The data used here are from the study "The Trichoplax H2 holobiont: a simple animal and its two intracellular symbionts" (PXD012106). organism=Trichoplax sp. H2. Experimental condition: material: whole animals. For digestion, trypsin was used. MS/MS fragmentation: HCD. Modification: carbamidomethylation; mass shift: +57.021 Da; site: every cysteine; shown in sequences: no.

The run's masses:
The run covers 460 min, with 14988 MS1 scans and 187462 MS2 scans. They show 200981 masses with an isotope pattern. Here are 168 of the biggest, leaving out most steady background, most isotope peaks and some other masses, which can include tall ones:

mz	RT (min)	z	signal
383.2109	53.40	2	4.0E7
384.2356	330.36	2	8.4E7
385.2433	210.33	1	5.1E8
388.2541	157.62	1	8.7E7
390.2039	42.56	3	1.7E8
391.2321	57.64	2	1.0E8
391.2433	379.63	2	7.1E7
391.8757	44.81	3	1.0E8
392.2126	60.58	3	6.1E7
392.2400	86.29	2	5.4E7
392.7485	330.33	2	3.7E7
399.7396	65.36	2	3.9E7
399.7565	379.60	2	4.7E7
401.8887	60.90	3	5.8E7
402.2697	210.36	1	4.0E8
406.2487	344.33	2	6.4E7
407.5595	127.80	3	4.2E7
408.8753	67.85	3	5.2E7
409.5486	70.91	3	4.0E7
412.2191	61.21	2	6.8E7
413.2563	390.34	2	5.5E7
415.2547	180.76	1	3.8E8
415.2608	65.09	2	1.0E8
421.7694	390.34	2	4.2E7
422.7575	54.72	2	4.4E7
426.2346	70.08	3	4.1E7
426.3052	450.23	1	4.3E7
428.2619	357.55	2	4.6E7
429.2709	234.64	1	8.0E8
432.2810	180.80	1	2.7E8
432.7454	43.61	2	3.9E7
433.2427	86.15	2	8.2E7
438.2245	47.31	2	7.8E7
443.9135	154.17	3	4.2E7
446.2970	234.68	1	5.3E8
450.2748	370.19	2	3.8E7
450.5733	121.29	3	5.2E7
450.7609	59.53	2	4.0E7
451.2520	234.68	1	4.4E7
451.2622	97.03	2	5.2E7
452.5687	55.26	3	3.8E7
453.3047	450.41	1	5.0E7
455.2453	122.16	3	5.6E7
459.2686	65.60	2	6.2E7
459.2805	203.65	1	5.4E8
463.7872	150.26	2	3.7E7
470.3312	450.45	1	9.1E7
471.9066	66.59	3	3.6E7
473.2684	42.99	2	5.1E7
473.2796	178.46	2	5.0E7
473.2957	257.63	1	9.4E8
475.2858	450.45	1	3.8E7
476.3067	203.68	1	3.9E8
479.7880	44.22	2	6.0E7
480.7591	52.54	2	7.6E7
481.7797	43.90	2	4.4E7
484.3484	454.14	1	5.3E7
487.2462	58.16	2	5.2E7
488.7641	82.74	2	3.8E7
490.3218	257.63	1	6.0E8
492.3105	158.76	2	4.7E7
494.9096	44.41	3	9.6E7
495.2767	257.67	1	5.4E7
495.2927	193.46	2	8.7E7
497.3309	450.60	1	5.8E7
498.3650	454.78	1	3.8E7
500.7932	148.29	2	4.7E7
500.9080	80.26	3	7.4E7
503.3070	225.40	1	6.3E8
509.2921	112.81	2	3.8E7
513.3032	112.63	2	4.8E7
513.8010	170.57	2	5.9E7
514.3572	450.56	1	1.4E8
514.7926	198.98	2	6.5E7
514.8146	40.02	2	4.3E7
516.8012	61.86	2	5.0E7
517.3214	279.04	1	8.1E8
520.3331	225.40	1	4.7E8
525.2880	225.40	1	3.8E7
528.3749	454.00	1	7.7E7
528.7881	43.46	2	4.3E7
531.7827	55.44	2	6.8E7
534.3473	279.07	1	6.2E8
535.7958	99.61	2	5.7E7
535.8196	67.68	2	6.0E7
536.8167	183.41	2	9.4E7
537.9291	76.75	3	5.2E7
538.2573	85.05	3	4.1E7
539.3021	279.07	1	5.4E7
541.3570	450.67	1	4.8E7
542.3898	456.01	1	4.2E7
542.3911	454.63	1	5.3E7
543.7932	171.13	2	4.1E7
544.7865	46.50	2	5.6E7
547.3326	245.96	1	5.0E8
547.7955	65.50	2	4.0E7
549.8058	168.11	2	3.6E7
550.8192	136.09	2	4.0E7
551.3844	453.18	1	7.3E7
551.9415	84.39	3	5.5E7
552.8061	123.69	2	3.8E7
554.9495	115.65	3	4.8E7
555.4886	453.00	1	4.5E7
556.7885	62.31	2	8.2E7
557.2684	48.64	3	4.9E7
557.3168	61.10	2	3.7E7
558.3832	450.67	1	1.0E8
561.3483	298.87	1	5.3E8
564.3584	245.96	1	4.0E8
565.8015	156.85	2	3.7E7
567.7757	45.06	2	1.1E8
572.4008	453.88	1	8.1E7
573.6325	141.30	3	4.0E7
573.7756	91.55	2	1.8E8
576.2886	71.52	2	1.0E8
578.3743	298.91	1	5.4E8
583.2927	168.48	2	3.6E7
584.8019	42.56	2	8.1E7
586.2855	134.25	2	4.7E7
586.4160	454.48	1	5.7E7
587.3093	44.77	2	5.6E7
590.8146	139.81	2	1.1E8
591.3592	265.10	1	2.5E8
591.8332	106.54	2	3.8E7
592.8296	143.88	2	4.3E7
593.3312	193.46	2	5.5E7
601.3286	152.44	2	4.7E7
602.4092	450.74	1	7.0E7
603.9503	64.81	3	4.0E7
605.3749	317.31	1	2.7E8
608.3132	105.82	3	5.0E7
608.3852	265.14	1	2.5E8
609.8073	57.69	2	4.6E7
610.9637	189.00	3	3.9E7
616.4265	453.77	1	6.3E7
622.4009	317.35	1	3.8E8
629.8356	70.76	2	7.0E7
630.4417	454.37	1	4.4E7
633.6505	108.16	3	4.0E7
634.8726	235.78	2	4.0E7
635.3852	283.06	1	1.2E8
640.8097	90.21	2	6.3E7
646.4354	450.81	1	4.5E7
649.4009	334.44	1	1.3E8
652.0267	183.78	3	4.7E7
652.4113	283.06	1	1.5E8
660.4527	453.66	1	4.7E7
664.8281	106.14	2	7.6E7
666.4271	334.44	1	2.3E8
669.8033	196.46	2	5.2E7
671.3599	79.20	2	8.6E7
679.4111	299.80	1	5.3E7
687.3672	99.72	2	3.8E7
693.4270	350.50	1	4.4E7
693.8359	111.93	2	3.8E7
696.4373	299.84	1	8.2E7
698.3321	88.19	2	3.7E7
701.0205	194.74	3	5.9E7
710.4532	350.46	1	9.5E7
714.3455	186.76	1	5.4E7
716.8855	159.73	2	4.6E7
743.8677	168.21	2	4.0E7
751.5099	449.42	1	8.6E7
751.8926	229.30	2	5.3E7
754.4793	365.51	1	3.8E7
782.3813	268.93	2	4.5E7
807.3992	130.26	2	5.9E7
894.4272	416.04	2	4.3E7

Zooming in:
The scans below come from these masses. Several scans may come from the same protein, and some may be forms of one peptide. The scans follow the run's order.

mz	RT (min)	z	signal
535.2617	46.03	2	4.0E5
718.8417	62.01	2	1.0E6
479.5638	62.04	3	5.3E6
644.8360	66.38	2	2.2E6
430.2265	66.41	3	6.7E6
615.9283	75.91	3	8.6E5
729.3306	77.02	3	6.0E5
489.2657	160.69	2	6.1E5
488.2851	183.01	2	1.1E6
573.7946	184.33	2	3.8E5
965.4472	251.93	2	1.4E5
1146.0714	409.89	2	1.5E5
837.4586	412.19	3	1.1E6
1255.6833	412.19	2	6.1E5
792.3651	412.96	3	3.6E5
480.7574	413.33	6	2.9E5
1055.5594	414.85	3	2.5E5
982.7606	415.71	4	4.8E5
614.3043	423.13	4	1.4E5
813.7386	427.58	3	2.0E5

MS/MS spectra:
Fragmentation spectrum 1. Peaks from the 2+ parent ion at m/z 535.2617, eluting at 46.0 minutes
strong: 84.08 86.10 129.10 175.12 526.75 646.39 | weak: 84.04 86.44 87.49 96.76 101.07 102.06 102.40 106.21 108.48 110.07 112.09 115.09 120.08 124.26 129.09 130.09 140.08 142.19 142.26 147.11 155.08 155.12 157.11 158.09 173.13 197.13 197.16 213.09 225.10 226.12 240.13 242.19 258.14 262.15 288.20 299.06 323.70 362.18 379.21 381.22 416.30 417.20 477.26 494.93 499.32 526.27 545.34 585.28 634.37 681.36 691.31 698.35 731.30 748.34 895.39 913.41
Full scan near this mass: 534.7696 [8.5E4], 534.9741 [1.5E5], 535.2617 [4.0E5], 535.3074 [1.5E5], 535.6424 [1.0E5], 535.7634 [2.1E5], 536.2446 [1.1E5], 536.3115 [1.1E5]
Suggested sequence: RQGYGEGFR
Conf.: 0.55
Protein: small monomeric GTPase (TRIADDRAFT_63191, B3RI97, Trichoplax adhaerens), if the peptide is right
Peak labels: 84.04 is imm. E-H2O, 101.07 is imm. Q, 102.06 is imm. E, 112.09 is imm. R-NH3, 120.08 is imm. F, 157.11 is y1-H2O, 158.09 is y1-NH3, 175.12 is y1, 362.18 is y3-NH3, 379.21 is y3, 526.75 is parent-NH3(2+), 691.31 is b6, 731.30 is b7-NH3, 748.34 is b7, 895.39 is b8, 913.41 is y8

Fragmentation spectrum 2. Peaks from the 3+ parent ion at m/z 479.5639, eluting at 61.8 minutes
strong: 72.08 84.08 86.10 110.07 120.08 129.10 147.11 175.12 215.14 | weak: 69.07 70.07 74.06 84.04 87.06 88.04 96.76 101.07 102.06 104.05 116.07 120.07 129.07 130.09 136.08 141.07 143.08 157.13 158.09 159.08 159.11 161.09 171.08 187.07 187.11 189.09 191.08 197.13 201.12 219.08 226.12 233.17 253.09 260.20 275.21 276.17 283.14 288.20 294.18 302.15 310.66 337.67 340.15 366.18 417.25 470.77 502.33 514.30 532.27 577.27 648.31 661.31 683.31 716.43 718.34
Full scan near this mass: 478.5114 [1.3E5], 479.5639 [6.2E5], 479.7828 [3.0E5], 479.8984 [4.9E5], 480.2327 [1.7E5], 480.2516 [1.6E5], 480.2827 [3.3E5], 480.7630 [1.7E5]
Suggested sequence: IDHPNAAGEDEIR
Conf.: 0.99
Protein: small monomeric GTPase (TRIADDRAFT_63191, B3RI97, Trichoplax adhaerens)
Peak labels: 70.07 is imm. P, 84.04 is imm. E-H2O, 86.10 is imm. L/I, 87.06 is imm. N, 88.04 is imm. D, 102.06 is imm. E, 110.07 is imm. H, 158.09 is y1-NH3, 175.12 is y1, 201.12 is a2, 283.14 is internal PNA, 288.20 is y2, 366.18 is b3, 417.25 is y3, 532.27 is y4, 577.27 is b5, 648.31 is b6, 661.31 is y5, 718.34 is y6

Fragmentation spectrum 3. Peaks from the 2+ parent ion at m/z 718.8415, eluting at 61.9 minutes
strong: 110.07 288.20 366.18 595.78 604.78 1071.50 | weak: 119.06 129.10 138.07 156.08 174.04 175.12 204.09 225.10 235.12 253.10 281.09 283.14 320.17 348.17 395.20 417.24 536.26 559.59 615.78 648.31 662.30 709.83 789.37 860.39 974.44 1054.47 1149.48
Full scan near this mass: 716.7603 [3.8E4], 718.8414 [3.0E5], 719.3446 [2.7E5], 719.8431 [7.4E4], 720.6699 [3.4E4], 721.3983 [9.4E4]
Same neutral mass as scan 2, at another charge and at about the same time. Recurring here: that scan's b3, b6, y1, y2 and y3.
Suggested sequence: IDHPNAAGEDEIR
Conf.: 0.99
Protein: small monomeric GTPase (TRIADDRAFT_63191, B3RI97, Trichoplax adhaerens)
Peak labels: 110.07 is imm. H, 175.12 is y1, 235.12 is internal HP, 283.14 is internal PNA, 288.20 is y2, 348.17 is b3-H2O, 366.18 is b3, 417.24 is y3, 536.26 is y10(2+), 595.78 is y11-H2O(2+), 604.78 is y11(2+), 648.31 is b6, 662.30 is y12(2+), 709.83 is parent-H2O(2+), 789.37 is y7, 974.44 is y9, 1054.47 is y10-NH3, 1071.50 is y10, 1149.48 is b11

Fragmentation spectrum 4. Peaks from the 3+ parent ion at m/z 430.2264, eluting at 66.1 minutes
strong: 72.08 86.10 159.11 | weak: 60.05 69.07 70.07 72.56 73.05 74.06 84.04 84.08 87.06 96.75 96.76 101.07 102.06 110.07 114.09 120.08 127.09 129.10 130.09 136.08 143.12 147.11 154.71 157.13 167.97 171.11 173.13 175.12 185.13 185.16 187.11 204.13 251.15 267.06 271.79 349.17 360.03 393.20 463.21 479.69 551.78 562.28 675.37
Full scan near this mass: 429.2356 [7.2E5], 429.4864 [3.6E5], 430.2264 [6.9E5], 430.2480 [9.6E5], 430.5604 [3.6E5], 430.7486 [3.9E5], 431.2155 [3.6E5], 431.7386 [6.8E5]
Suggested sequence: SVFGLHNQTTGK
Conf.: 0.90
Protein: small monomeric GTPase (TRIADDRAFT_63191, B3RI97, Trichoplax adhaerens)
Peak labels: 60.05 is a1, 72.08 is imm. V, 74.06 is y1(2+), 84.04 is imm. Q-NH3, 84.08 is imm. K-NH3, 86.10 is imm. L/I, 87.06 is imm. N, 101.07 is imm. Q, 110.07 is imm. H, 120.08 is imm. F, 129.10 is y1-H2O, 130.09 is y1-NH3, 143.12 is internal GL-CO, 147.11 is y1, 159.11 is a2, 171.11 is internal GL, 187.11 is b2, 204.13 is y2, 251.15 is internal LH, 393.20 is y7(2+), 551.78 is y10(2+)

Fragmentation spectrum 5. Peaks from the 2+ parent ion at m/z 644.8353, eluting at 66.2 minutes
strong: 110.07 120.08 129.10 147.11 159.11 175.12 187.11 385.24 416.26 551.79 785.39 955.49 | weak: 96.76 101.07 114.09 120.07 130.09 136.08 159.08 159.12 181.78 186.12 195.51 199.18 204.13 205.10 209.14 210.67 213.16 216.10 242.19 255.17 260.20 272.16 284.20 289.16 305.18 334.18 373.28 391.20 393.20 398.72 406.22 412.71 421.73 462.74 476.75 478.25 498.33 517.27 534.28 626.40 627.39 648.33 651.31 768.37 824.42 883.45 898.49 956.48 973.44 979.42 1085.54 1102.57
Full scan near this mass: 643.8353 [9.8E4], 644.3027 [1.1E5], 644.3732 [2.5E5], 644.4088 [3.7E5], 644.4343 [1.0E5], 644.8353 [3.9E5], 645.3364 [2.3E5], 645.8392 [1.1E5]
The same neutral mass as scan 4, in a different charge state and at about the same time. Recurring here: scan 4's b2, y1, y2, y7(2+) and y10(2+).
Suggested sequence: SVFGLHNQTTGK
Conf.: 0.99
Protein: small monomeric GTPase (TRIADDRAFT_63191, B3RI97, Trichoplax adhaerens)
Peak labels: 101.07 is imm. Q, 110.07 is imm. H, 120.08 is imm. F, 129.10 is y1-H2O, 130.09 is y1-NH3, 147.11 is y1, 159.08 is internal TG, 159.11 is a2, 186.12 is y2-H2O, 187.11 is b2, 204.13 is y2, 205.10 is internal FG, 305.18 is y3, 334.18 is b3, 391.20 is b4, 393.20 is y7(2+), 406.22 is y4, 478.25 is y9(2+), 534.28 is y5, 551.79 is y10(2+), 648.33 is y6, 768.37 is y7-NH3, 785.39 is y7, 883.45 is b8, 898.49 is y8, 955.49 is y9, 1085.54 is b10, 1102.57 is y10

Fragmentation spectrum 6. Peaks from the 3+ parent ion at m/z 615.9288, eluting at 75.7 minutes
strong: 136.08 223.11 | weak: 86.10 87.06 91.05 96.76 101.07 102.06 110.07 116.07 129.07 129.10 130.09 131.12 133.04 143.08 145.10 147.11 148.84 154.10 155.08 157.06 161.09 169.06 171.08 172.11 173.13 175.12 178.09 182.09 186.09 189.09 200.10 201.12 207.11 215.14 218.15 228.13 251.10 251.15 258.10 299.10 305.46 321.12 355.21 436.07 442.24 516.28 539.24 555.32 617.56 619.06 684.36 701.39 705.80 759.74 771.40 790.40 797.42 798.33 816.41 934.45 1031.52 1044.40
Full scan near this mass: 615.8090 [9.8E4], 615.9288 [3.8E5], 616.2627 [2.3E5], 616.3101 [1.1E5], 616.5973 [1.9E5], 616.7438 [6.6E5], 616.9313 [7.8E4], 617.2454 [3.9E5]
Suggested sequence: SYANSDNCYSELSHAK
Conf.: 0.99
Protein: TIR domain-containing protein (TRIADDRAFT_62327, B3SDH1, Trichoplax adhaerens)
Peak labels: 86.10 is imm. L/I, 87.06 is imm. N, 102.06 is imm. E, 110.07 is imm. H, 129.10 is y1-H2O, 130.09 is y1-NH3, 133.04 is imm. C(cam), 136.08 is imm. Y, 147.11 is y1, 186.09 is internal AN, 201.12 is y2-NH3, 218.15 is y2, 223.11 is a2, 251.10 is b2, 355.21 is y3, 442.24 is y4, 539.24 is y9-NH3(2+), 555.32 is y5, 684.36 is y6, 705.80 is y12(2+), 771.40 is y7, 798.33 is y14(2+), 934.45 is y8

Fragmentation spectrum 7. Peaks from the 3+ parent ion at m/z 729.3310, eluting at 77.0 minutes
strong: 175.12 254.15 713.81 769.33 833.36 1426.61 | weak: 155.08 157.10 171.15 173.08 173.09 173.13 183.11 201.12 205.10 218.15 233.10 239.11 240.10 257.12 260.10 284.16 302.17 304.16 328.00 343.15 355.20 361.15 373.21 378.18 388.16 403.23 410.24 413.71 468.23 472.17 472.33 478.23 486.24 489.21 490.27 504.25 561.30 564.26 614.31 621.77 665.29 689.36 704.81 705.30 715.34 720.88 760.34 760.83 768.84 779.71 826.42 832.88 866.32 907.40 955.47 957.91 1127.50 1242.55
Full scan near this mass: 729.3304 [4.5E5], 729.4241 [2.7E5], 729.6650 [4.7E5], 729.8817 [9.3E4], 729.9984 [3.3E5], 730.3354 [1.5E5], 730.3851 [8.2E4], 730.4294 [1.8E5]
Suggested sequence: ATVTMQQPSDGDEHQASVER
Conf.: 0.99
Protein: Small ribosomal subunit protein mS29 (TRIADDRAFT_54798, B3RT12, Trichoplax adhaerens)
Peak labels: 155.08 is b2-H2O, 173.09 is b2, 173.13 is internal TV-CO, 175.12 is y1, 183.11 is internal TV-H2O, 201.12 is internal TV, 205.10 is internal TM-CO, 233.10 is internal TM, 254.15 is b3-H2O, 257.12 is internal QQ, 260.10 is internal MQ, 284.16 is internal TVT-H2O, 302.17 is internal TVT, 304.16 is y2, 355.20 is b4-H2O, 361.15 is internal TMQ, 373.21 is b4, 388.16 is internal MQQ, 403.23 is y3, 413.71 is y7(2+), 478.23 is y8(2+), 486.24 is b5-H2O, 489.21 is internal TMQQ, 490.27 is y4, 504.25 is b5, 561.30 is y5, 564.26 is y10(2+), 614.31 is b6-H2O, 621.77 is y11(2+), 665.29 is y12(2+), 689.36 is y6, 704.81 is y13-H2O(2+), 705.30 is y13-NH3(2+), 713.81 is y13(2+), 768.84 is y14-H2O(2+), 769.33 is y14-NH3(2+), 826.42 is y7, 832.88 is y15-H2O(2+), 833.36 is y15-NH3(2+), 907.40 is y16(2+), 955.47 is y8, 957.91 is y17(2+), 1127.50 is y10, 1242.55 is y11, 1426.61 is y13

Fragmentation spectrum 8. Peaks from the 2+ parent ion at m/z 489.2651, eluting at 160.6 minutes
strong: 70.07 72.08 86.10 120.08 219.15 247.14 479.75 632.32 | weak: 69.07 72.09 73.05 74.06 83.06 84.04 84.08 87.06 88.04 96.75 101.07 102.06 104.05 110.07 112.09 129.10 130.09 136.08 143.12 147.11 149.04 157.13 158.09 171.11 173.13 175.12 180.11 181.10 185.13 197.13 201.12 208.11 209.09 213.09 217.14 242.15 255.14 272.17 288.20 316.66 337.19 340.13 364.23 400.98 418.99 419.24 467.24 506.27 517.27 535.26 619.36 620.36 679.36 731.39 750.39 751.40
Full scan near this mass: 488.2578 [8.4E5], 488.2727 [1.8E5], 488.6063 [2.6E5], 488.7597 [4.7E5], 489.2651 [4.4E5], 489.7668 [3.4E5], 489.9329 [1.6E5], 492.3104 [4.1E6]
Suggested sequence: VFVPCLSR
Conf.: 0.95
Protein: TIR domain-containing protein (TRIADDRAFT_62327, B3SDH1, Trichoplax adhaerens)
Peak labels: 70.07 is imm. P, 72.08 is imm. V, 86.10 is imm. L/I, 112.09 is imm. R-NH3, 120.08 is imm. F, 158.09 is y1-NH3, 173.13 is internal LS-CO, 175.12 is y1, 197.13 is internal VP, 201.12 is internal LS, 219.15 is a2, 247.14 is b2, 316.66 is y5(2+), 535.26 is y4, 632.32 is y5, 731.39 is y6

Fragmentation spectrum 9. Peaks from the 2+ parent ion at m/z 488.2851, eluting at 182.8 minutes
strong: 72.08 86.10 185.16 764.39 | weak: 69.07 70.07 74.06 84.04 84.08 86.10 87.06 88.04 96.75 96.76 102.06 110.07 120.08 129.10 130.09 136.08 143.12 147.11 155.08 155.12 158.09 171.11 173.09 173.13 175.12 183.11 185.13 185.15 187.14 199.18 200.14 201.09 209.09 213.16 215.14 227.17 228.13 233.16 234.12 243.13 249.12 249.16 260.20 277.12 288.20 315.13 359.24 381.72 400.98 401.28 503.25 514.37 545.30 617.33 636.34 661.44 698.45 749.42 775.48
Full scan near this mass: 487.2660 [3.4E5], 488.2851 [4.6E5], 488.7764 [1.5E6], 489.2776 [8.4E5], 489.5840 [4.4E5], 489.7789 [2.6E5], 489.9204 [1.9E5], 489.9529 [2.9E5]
Suggested sequence: AENFIILR
Conf.: 0.99
Protein: Arp2/3 complex 20 kd subunit (TRIADDRAFT_38152, B3S651, Trichoplax adhaerens)
Peak labels: 84.04 is imm. E-H2O, 86.10 is imm. L/I, 87.06 is imm. N, 102.06 is imm. E, 120.08 is imm. F, 158.09 is y1-NH3, 173.09 is a2, 175.12 is y1, 201.09 is b2, 288.20 is y2, 315.13 is b3, 401.28 is y3, 514.37 is y4, 661.44 is y5, 775.48 is y6

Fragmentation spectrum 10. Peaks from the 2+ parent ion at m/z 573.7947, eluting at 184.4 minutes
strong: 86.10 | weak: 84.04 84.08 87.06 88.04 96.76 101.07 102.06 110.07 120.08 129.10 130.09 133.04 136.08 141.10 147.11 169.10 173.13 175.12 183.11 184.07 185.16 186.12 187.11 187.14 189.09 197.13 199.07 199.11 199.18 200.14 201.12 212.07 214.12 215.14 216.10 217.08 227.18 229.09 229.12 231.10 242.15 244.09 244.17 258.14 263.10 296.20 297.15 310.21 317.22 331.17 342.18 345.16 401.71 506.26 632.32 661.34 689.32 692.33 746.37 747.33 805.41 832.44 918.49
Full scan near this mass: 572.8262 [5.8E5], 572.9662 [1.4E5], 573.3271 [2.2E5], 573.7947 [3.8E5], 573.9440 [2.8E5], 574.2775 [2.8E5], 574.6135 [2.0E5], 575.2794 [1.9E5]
Suggested sequence: NNILADMVEK
Conf.: 0.99
Protein: TIR domain-containing protein (TRIADDRAFT_62327, B3SDH1, Trichoplax adhaerens)
Peak labels: 84.04 is imm. E-H2O, 84.08 is imm. K-NH3, 86.10 is imm. L/I, 87.06 is a1, 88.04 is imm. D, 102.06 is imm. E, 129.10 is y1-H2O, 130.09 is y1-NH3, 147.11 is y1, 212.07 is b2-NH3, 229.09 is b2, 258.14 is y2-H2O, 342.18 is b3, 506.26 is y4, 692.33 is y6, 805.41 is y7, 918.49 is y8

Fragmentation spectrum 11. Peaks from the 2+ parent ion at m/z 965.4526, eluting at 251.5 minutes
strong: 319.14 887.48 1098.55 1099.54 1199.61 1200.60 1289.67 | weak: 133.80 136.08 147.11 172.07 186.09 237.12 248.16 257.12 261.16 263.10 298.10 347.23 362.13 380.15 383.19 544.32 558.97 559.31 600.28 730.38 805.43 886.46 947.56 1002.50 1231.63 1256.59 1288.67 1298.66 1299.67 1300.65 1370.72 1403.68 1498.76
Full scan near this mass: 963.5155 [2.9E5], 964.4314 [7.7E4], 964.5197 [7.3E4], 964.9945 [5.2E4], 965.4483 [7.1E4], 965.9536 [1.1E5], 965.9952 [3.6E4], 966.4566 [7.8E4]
Suggested sequence: YTDFDGPTDITDEIVTK
Conf.: 0.99
Protein: Target of rapamycin complex 2 subunit MAPKAP1 (TRIADDRAFT_52453, B3RIM0, Trichoplax adhaerens)
Peak labels: 136.08 is imm. Y, 147.11 is y1, 237.12 is a2, 248.16 is y2, 347.23 is y3, 362.13 is b3-H2O, 380.15 is b3, 805.43 is y7, 1231.63 is y11, 1288.67 is y12, 1403.68 is y13

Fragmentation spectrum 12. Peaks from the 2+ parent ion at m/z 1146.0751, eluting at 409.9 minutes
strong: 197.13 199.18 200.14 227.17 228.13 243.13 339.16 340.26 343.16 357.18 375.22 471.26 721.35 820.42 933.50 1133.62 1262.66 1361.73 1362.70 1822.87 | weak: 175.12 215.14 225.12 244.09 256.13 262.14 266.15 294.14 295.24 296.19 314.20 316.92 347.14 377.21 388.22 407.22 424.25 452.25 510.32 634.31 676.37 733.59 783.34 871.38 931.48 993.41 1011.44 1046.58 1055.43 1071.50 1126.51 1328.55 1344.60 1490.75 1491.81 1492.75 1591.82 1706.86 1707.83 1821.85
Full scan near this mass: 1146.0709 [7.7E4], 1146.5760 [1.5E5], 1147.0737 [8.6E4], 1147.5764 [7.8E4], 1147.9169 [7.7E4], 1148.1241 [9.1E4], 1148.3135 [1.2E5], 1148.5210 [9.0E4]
Suggested sequence: ELNIDDTEVESLLVSCVLDK
Conf.: 0.99
Protein: COP9 signalosome complex subunit 2 (TRIADDRAFT_30777, B3S818, Trichoplax adhaerens)
Peak labels: 199.18 is internal LL-CO, 200.14 is internal LN-CO, 215.14 is a2, 225.12 is b2-H2O, 227.17 is internal LL, 228.13 is internal LN, 243.13 is b2, 262.14 is y2, 296.19 is internal SLL-H2O, 314.20 is internal SLL, 339.16 is b3-H2O, 343.16 is internal NID, 347.14 is internal VSC, 357.18 is b3, 375.22 is y3, 452.25 is b4-H2O, 634.31 is y5, 721.35 is y6, 783.34 is b7-H2O, 820.42 is y7, 933.50 is y8, 1046.58 is y9, 1133.62 is y10, 1262.66 is y11, 1361.73 is y12, 1490.75 is y13, 1591.82 is y14, 1706.86 is y15, 1821.85 is y16, 1822.87 is y16 13C

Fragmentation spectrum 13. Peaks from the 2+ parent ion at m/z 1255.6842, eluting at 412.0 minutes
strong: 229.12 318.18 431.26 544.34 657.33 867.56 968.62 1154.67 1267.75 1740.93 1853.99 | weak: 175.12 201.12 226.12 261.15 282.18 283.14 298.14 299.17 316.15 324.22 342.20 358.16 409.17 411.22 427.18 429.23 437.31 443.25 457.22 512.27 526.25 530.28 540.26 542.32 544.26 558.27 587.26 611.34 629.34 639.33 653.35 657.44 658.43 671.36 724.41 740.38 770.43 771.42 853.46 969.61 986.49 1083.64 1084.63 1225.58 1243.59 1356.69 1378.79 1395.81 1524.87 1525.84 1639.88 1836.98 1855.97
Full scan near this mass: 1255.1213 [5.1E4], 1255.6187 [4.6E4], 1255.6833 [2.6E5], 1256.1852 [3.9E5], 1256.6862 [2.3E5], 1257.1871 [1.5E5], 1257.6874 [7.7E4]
Suggested sequence: VELDSLLTDEQIADTPILILGNK
Conf.: 0.99
Protein: small monomeric GTPase (TRIADDRAFT_63191, B3RI97, Trichoplax adhaerens)
Peak labels: 201.12 is a2, 229.12 is b2, 261.15 is y2, 298.14 is internal LDS-H2O, 316.15 is internal LDS, 318.18 is y3, 324.22 is internal PIL, 342.20 is b3, 358.16 is internal ELD, 429.23 is a4, 431.26 is y4, 437.31 is internal PILI, 443.25 is internal LLTD, 457.22 is b4, 526.25 is b5-H2O, 544.26 is b5, 544.34 is y5, 639.33 is b6-H2O, 657.33 is b6, 657.44 is y6, 770.43 is b7, 853.46 is b8-H2O, 867.56 is y8, 968.62 is y9, 986.49 is b9, 1083.64 is y10, 1154.67 is y11, 1225.58 is b11-H2O, 1243.59 is b11, 1267.75 is y12, 1356.69 is b12, 1378.79 is y13-NH3, 1395.81 is y13, 1524.87 is y14, 1639.88 is y15, 1740.93 is y16, 1836.98 is y17-NH3, 1853.99 is y17

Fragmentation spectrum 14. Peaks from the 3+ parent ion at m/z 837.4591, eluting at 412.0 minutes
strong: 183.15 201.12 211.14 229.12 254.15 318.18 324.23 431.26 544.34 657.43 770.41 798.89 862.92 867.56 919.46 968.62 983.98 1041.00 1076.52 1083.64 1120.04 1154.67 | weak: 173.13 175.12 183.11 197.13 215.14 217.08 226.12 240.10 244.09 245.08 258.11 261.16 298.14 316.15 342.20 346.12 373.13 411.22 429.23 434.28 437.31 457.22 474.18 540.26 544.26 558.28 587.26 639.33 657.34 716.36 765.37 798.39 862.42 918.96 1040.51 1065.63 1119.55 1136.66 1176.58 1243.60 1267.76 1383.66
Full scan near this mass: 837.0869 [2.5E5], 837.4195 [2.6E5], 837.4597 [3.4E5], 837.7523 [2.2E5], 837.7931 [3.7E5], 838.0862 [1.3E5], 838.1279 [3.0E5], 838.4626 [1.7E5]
Same neutral mass as scan 13, at another charge and at about the same time. Recurring here: scan 13's y3, y4, y5, y6, y8, y10, y11 and y12.
Suggested sequence: VELDSLLTDEQIADTPILILGNK
Conf.: 0.99
Protein: small monomeric GTPase (TRIADDRAFT_63191, B3RI97, Trichoplax adhaerens)
Peak labels: 183.15 is internal PI-CO, 197.13 is internal LT-H2O, 201.12 is a2, 211.14 is internal PI, 215.14 is internal LT, 217.08 is internal TD, 229.12 is b2, 240.10 is internal EQ-H2O, 245.08 is internal DE, 258.11 is internal EQ, 261.16 is y2, 298.14 is internal LDS-H2O, 316.15 is internal LDS, 318.18 is y3, 324.23 is internal PIL, 342.20 is b3, 346.12 is internal TDE, 373.13 is internal DEQ, 429.23 is a4, 431.26 is y4, 434.28 is y8(2+), 437.31 is internal PILI, 457.22 is b4, 474.18 is internal TDEQ, 544.26 is b5, 544.34 is y5, 639.33 is b6-H2O, 657.34 is b6, 657.43 is y6, 867.56 is y8, 1065.63 is y10-H2O, 1083.64 is y10, 1136.66 is y11-H2O, 1154.67 is y11, 1243.60 is b11, 1267.76 is y12

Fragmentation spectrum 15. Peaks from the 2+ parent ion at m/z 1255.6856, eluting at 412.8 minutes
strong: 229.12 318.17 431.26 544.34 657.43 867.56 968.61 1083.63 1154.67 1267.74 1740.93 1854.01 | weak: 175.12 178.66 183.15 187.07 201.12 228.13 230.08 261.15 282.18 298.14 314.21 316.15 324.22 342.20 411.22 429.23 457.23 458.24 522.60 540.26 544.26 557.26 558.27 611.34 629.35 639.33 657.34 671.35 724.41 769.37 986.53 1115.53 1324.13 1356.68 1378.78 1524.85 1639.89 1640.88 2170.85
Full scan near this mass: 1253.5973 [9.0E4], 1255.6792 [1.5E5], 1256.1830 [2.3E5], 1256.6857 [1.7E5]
The same neutral mass as scan 14, in a different charge state. Shared peaks include scan 14's y3, y4, y5, y6, y8, y10, y11 and y12.
Suggested sequence: VELDSLLTDEQIADTPILILGNK
Conf.: 0.99
Protein: small monomeric GTPase (TRIADDRAFT_63191, B3RI97, Trichoplax adhaerens)
Peak labels: 201.12 is a2, 229.12 is b2, 261.15 is y2, 298.14 is internal LDS-H2O, 314.21 is a3, 316.15 is internal LDS, 318.17 is y3, 324.22 is internal PIL, 342.20 is b3, 429.23 is a4, 431.26 is y4, 457.23 is b4, 544.26 is b5, 544.34 is y5, 629.35 is a6, 639.33 is b6-H2O, 657.34 is b6, 657.43 is y6, 867.56 is y8, 968.61 is y9, 1083.63 is y10, 1115.53 is b10, 1154.67 is y11, 1267.74 is y12, 1356.68 is b12, 1378.78 is y13-NH3, 1524.85 is y14, 1639.89 is y15, 1640.88 is y15 13C, 1740.93 is y16, 1854.01 is y17

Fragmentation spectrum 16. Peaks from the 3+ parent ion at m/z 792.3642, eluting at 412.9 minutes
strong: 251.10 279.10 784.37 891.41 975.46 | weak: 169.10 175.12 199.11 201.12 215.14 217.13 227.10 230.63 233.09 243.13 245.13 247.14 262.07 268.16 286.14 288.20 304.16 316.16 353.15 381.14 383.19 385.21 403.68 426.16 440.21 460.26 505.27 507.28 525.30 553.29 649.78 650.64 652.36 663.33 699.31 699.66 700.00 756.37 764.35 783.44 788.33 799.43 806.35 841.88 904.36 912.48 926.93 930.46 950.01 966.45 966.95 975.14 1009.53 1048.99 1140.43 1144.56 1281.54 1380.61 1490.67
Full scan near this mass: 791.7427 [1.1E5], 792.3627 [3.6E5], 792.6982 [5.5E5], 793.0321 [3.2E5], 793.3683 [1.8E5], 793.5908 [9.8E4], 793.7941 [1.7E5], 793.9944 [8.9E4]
Suggested sequence: DYFPAVDGIVFMVDACDRER
Conf.: 0.99
Protein: small monomeric GTPase (TRIADDRAFT_63191, B3RI97, Trichoplax adhaerens)
Peak labels: 169.10 is internal PA, 175.12 is y1, 217.13 is internal FP-CO, 230.63 is y3(2+), 245.13 is internal FP, 247.14 is internal VF, 251.10 is a2, 268.16 is internal PAV, 279.10 is b2, 286.14 is internal AVD, 304.16 is y2, 316.16 is internal FPA, 383.19 is internal PAVD, 385.21 is internal VDGI, 403.68 is y6(2+), 426.16 is b3, 440.21 is internal PAVDG, 460.26 is y3, 553.29 is internal PAVDGI, 649.78 is y10(2+), 650.64 is y17(3+), 699.31 is y11(2+), 699.66 is y18(3+), 700.00 is y18(3+) 13C, 784.37 is y13(2+), 806.35 is y6, 841.88 is y14(2+), 891.41 is y15(2+), 904.36 is y7-NH3, 926.93 is y16(2+), 966.45 is y17-H2O(2+), 966.95 is y17-H2O(2+) 13C, 975.46 is y17(2+), 1048.99 is y18(2+)

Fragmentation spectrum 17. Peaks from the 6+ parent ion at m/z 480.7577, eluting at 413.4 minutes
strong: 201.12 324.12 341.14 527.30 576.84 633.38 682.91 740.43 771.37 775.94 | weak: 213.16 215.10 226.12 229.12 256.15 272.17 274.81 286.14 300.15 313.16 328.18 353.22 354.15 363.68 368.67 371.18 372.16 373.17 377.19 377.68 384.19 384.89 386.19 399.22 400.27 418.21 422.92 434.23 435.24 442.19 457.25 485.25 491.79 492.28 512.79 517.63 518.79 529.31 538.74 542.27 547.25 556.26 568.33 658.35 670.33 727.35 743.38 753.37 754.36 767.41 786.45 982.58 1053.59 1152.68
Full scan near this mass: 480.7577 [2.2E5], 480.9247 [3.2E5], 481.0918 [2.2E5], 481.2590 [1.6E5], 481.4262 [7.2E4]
Suggested sequence: unassigned

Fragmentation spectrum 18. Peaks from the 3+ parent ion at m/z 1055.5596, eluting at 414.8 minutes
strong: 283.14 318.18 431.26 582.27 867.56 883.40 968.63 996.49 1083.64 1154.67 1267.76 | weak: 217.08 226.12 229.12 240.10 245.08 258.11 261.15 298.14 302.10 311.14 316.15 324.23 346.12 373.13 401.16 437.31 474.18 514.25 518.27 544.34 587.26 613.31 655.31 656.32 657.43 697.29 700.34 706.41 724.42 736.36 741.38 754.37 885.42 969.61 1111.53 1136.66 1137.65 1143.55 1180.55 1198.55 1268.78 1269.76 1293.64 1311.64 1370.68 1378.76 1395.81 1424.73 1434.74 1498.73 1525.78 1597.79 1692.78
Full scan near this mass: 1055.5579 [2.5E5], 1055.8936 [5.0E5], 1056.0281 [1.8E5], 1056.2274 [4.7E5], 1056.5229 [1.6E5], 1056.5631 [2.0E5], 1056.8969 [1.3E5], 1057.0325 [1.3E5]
Against scan 15, this peptide measures about 654.30 Da heavier. The peaks in common include scan 15's y3, y4, y5, y6, y8, y10, y11 and y12. Moved by the same mass: that scan's b2 to 883.40 (b7 here), b3 to 996.49 (b8 here), b4 to 1111.53 (b9 here), b5 to 1198.55 (b10 here), b6 to 1311.64 (b11 here).
Suggested sequence: FYESKVELDSLLTDEQIADTPILILGNK
Conf.: 0.99
Protein: small monomeric GTPase (TRIADDRAFT_63191, B3RI97, Trichoplax adhaerens)
Peak labels: 217.08 is internal ES, 229.12 is internal VE, 240.10 is internal EQ-H2O, 245.08 is internal DE, 258.11 is internal EQ, 261.15 is y2, 283.14 is a2, 298.14 is internal LDS-H2O, 311.14 is b2, 316.15 is internal LDS, 318.18 is y3, 324.23 is internal PIL, 346.12 is internal TDE, 373.13 is internal DEQ, 431.26 is y4, 437.31 is internal PILI, 474.18 is internal TDEQ, 544.34 is y5, 655.31 is b5, 656.32 is b11(2+), 657.43 is y6, 736.36 is b6-H2O, 754.37 is b6, 867.56 is y8, 883.40 is b7, 885.42 is b15(2+), 996.49 is b8, 1083.64 is y10, 1111.53 is b9, 1136.66 is y11-H2O, 1137.65 is y11-NH3, 1154.67 is y11, 1180.55 is b10-H2O, 1198.55 is b10, 1267.76 is y12, 1293.64 is b11-H2O, 1311.64 is b11, 1395.81 is y13, 1424.73 is b12, 1525.78 is b13

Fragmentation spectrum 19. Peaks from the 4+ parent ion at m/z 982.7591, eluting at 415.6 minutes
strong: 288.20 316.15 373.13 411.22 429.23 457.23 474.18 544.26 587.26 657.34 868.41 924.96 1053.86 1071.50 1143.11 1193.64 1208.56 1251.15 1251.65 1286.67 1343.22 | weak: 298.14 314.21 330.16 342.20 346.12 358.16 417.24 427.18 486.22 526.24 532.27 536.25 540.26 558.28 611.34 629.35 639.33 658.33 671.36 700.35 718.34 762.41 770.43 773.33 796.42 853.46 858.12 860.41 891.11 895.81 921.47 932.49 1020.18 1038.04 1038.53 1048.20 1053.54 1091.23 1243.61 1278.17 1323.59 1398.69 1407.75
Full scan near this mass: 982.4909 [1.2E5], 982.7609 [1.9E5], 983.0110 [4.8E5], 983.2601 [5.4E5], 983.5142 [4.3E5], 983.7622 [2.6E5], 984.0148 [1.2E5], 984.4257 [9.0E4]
Relative to scan 15, the neutral mass is about 1417.65 Da heavier. The peaks in common include scan 15's b3, b4, b5 and b6.
Suggested sequence: VELDSLLTDEQIADTPILILGNKIDHPNAAGEDEIR
Conf.: 0.99
Protein: small monomeric GTPase (TRIADDRAFT_63191, B3RI97, Trichoplax adhaerens)
Peak labels: 288.20 is y2, 298.14 is internal LDS-H2O, 314.21 is a3, 316.15 is internal LDS, 330.16 is internal LTD, 342.20 is b3, 346.12 is internal TDE, 358.16 is internal ELD, 373.13 is internal DEQ, 417.24 is y3, 429.23 is a4, 457.23 is b4, 474.18 is internal TDEQ, 486.22 is internal DEQI, 526.24 is b5-H2O, 532.27 is y4, 536.25 is y10(2+), 544.26 is b5, 629.35 is a6, 639.33 is b6-H2O, 657.34 is b6, 718.34 is y6, 762.41 is y21(3+), 770.43 is b7, 853.46 is b8-H2O, 858.12 is y24(3+), 860.41 is y8, 868.41 is y16(2+), 895.81 is y25(3+), 924.96 is y17(2+), 1038.04 is y19(2+), 1053.54 is y29(3+), 1071.50 is y10, 1091.23 is y30(3+), 1143.11 is y21(2+), 1193.64 is y22(2+), 1208.56 is y11, 1243.61 is b11, 1251.15 is y23(2+), 1251.65 is y23(2+) 13C, 1278.17 is y24-NH3(2+), 1286.67 is y24(2+), 1323.59 is y12, 1343.22 is y25(2+)

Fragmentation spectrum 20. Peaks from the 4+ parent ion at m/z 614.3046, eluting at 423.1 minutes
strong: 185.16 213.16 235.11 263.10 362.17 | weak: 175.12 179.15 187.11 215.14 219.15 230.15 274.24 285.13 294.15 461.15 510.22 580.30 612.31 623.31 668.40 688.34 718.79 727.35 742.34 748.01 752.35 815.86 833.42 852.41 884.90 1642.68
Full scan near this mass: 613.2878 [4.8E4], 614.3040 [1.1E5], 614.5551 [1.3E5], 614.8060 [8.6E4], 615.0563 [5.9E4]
Suggested sequence: LVDFVIHFMEDIDKEISEM(ox)K
Conf.: 0.90
Protein: Arp2/3 complex 20 kd subunit (TRIADDRAFT_38152, B3S651, Trichoplax adhaerens)
Peak labels: 185.16 is a2, 213.16 is b2, 230.15 is y2-CH4SO, 235.11 is internal DF-CO, 263.10 is internal DF, 285.13 is internal HF, 294.15 is y2, 362.17 is internal VDF, 510.22 is y4, 623.31 is y5, 742.34 is y12(2+), 748.01 is y18(3+), 752.35 is y6, 815.86 is y13(2+)

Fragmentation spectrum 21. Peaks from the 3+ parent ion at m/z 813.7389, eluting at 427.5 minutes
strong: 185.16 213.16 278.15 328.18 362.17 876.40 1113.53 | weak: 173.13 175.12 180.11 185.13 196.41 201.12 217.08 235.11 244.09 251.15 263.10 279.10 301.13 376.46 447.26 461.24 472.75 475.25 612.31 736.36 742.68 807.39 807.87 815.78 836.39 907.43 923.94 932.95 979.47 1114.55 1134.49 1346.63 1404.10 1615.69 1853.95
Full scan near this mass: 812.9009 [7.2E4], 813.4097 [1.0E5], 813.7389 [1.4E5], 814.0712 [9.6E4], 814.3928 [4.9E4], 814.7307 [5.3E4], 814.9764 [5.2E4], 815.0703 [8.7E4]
Suggested sequence: LVDFVIHFMEDIDKEISEMK as its M+1 isotope
Conf.: 0.99
Protein: Arp2/3 complex 20 kd subunit (TRIADDRAFT_38152, B3S651, Trichoplax adhaerens)
Peak labels: 173.13 is internal IS-CO, 185.16 is a2, 201.12 is internal IS, 213.16 is b2, 217.08 is internal SE, 235.11 is internal DF-CO, 251.15 is internal IH, 263.10 is internal DF, 278.15 is y2, 328.18 is b3, 362.17 is internal VDF, 447.26 is a4, 461.24 is internal VDFV, 475.25 is b4, 736.36 is y6, 807.39 is parent-H2O(3+), 807.87 is y13(2+), 876.40 is y14(2+), 907.43 is b15-H2O(2+), 923.94 is y15-H2O(2+), 932.95 is y15(2+), 979.47 is y8, 1113.53 is y18(2+), 1346.63 is b11

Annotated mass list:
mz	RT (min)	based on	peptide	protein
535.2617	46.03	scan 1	RQGYGEGFR (uncertain)	small monomeric GTPase (B3RI97), if the peptide is right
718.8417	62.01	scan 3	IDHPNAAGEDEIR	small monomeric GTPase (B3RI97)
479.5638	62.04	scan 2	IDHPNAAGEDEIR	small monomeric GTPase (B3RI97)
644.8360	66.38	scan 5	SVFGLHNQTTGK	small monomeric GTPase (B3RI97)
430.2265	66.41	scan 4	SVFGLHNQTTGK	small monomeric GTPase (B3RI97)
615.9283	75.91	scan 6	SYANSDNCYSELSHAK	TIR domain-containing protein (B3SDH1)
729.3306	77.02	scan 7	ATVTMQQPSDGDEHQASVER	Small ribosomal subunit protein mS29 (B3RT12)
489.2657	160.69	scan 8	VFVPCLSR	TIR domain-containing protein (B3SDH1)
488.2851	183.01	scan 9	AENFIILR	Arp2/3 complex 20 kd subunit (B3S651)
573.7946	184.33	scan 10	NNILADMVEK	TIR domain-containing protein (B3SDH1)
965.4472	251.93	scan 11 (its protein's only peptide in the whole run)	YTDFDGPTDITDEIVTK	Target of rapamycin complex 2 subunit MAPKAP1 (B3RIM0) (rests on one peptide)
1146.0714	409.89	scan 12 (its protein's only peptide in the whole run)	ELNIDDTEVESLLVSCVLDK	COP9 signalosome complex subunit 2 (B3S818) (rests on one peptide)
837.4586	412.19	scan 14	VELDSLLTDEQIADTPILILGNK	small monomeric GTPase (B3RI97)
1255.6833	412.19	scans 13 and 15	VELDSLLTDEQIADTPILILGNK	small monomeric GTPase (B3RI97)
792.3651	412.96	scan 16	DYFPAVDGIVFMVDACDRER	small monomeric GTPase (B3RI97)
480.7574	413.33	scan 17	unlabelled	-
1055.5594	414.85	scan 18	FYESKVELDSLLTDEQIADTPILILGNK	small monomeric GTPase (B3RI97)
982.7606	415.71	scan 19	VELDSLLTDEQIADTPILILGNKIDHPNAAGEDEIR	small monomeric GTPase (B3RI97)
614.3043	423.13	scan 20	LVDFVIHFMEDIDKEISEM(ox)K	Arp2/3 complex 20 kd subunit (B3S651)
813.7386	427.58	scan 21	LVDFVIHFMEDIDKEISEMK as its M+1 isotope	Arp2/3 complex 20 kd subunit (B3S651)

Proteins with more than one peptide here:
- Scans 2, 3, 4, 5, 13, 14, 15, 16, 18 and 19: 6 peptides of small monomeric GTPase (TRIADDRAFT_63191, B3RI97, Trichoplax adhaerens). These scans cover residues 83-155 of its 193 residues. Scan 1 may belong here too.
- Scans 6, 8 and 10: 3 peptides of TIR domain-containing protein (TRIADDRAFT_62327, B3SDH1, Trichoplax adhaerens). These scans cover residues 83-92 and 185-208 of its 287 residues.
- Scans 9, 20 and 21: 2 peptides of Arp2/3 complex 20 kd subunit (TRIADDRAFT_38152, B3S651, Trichoplax adhaerens). These scans cover residues 79-86 and 112-131 of its 149 residues.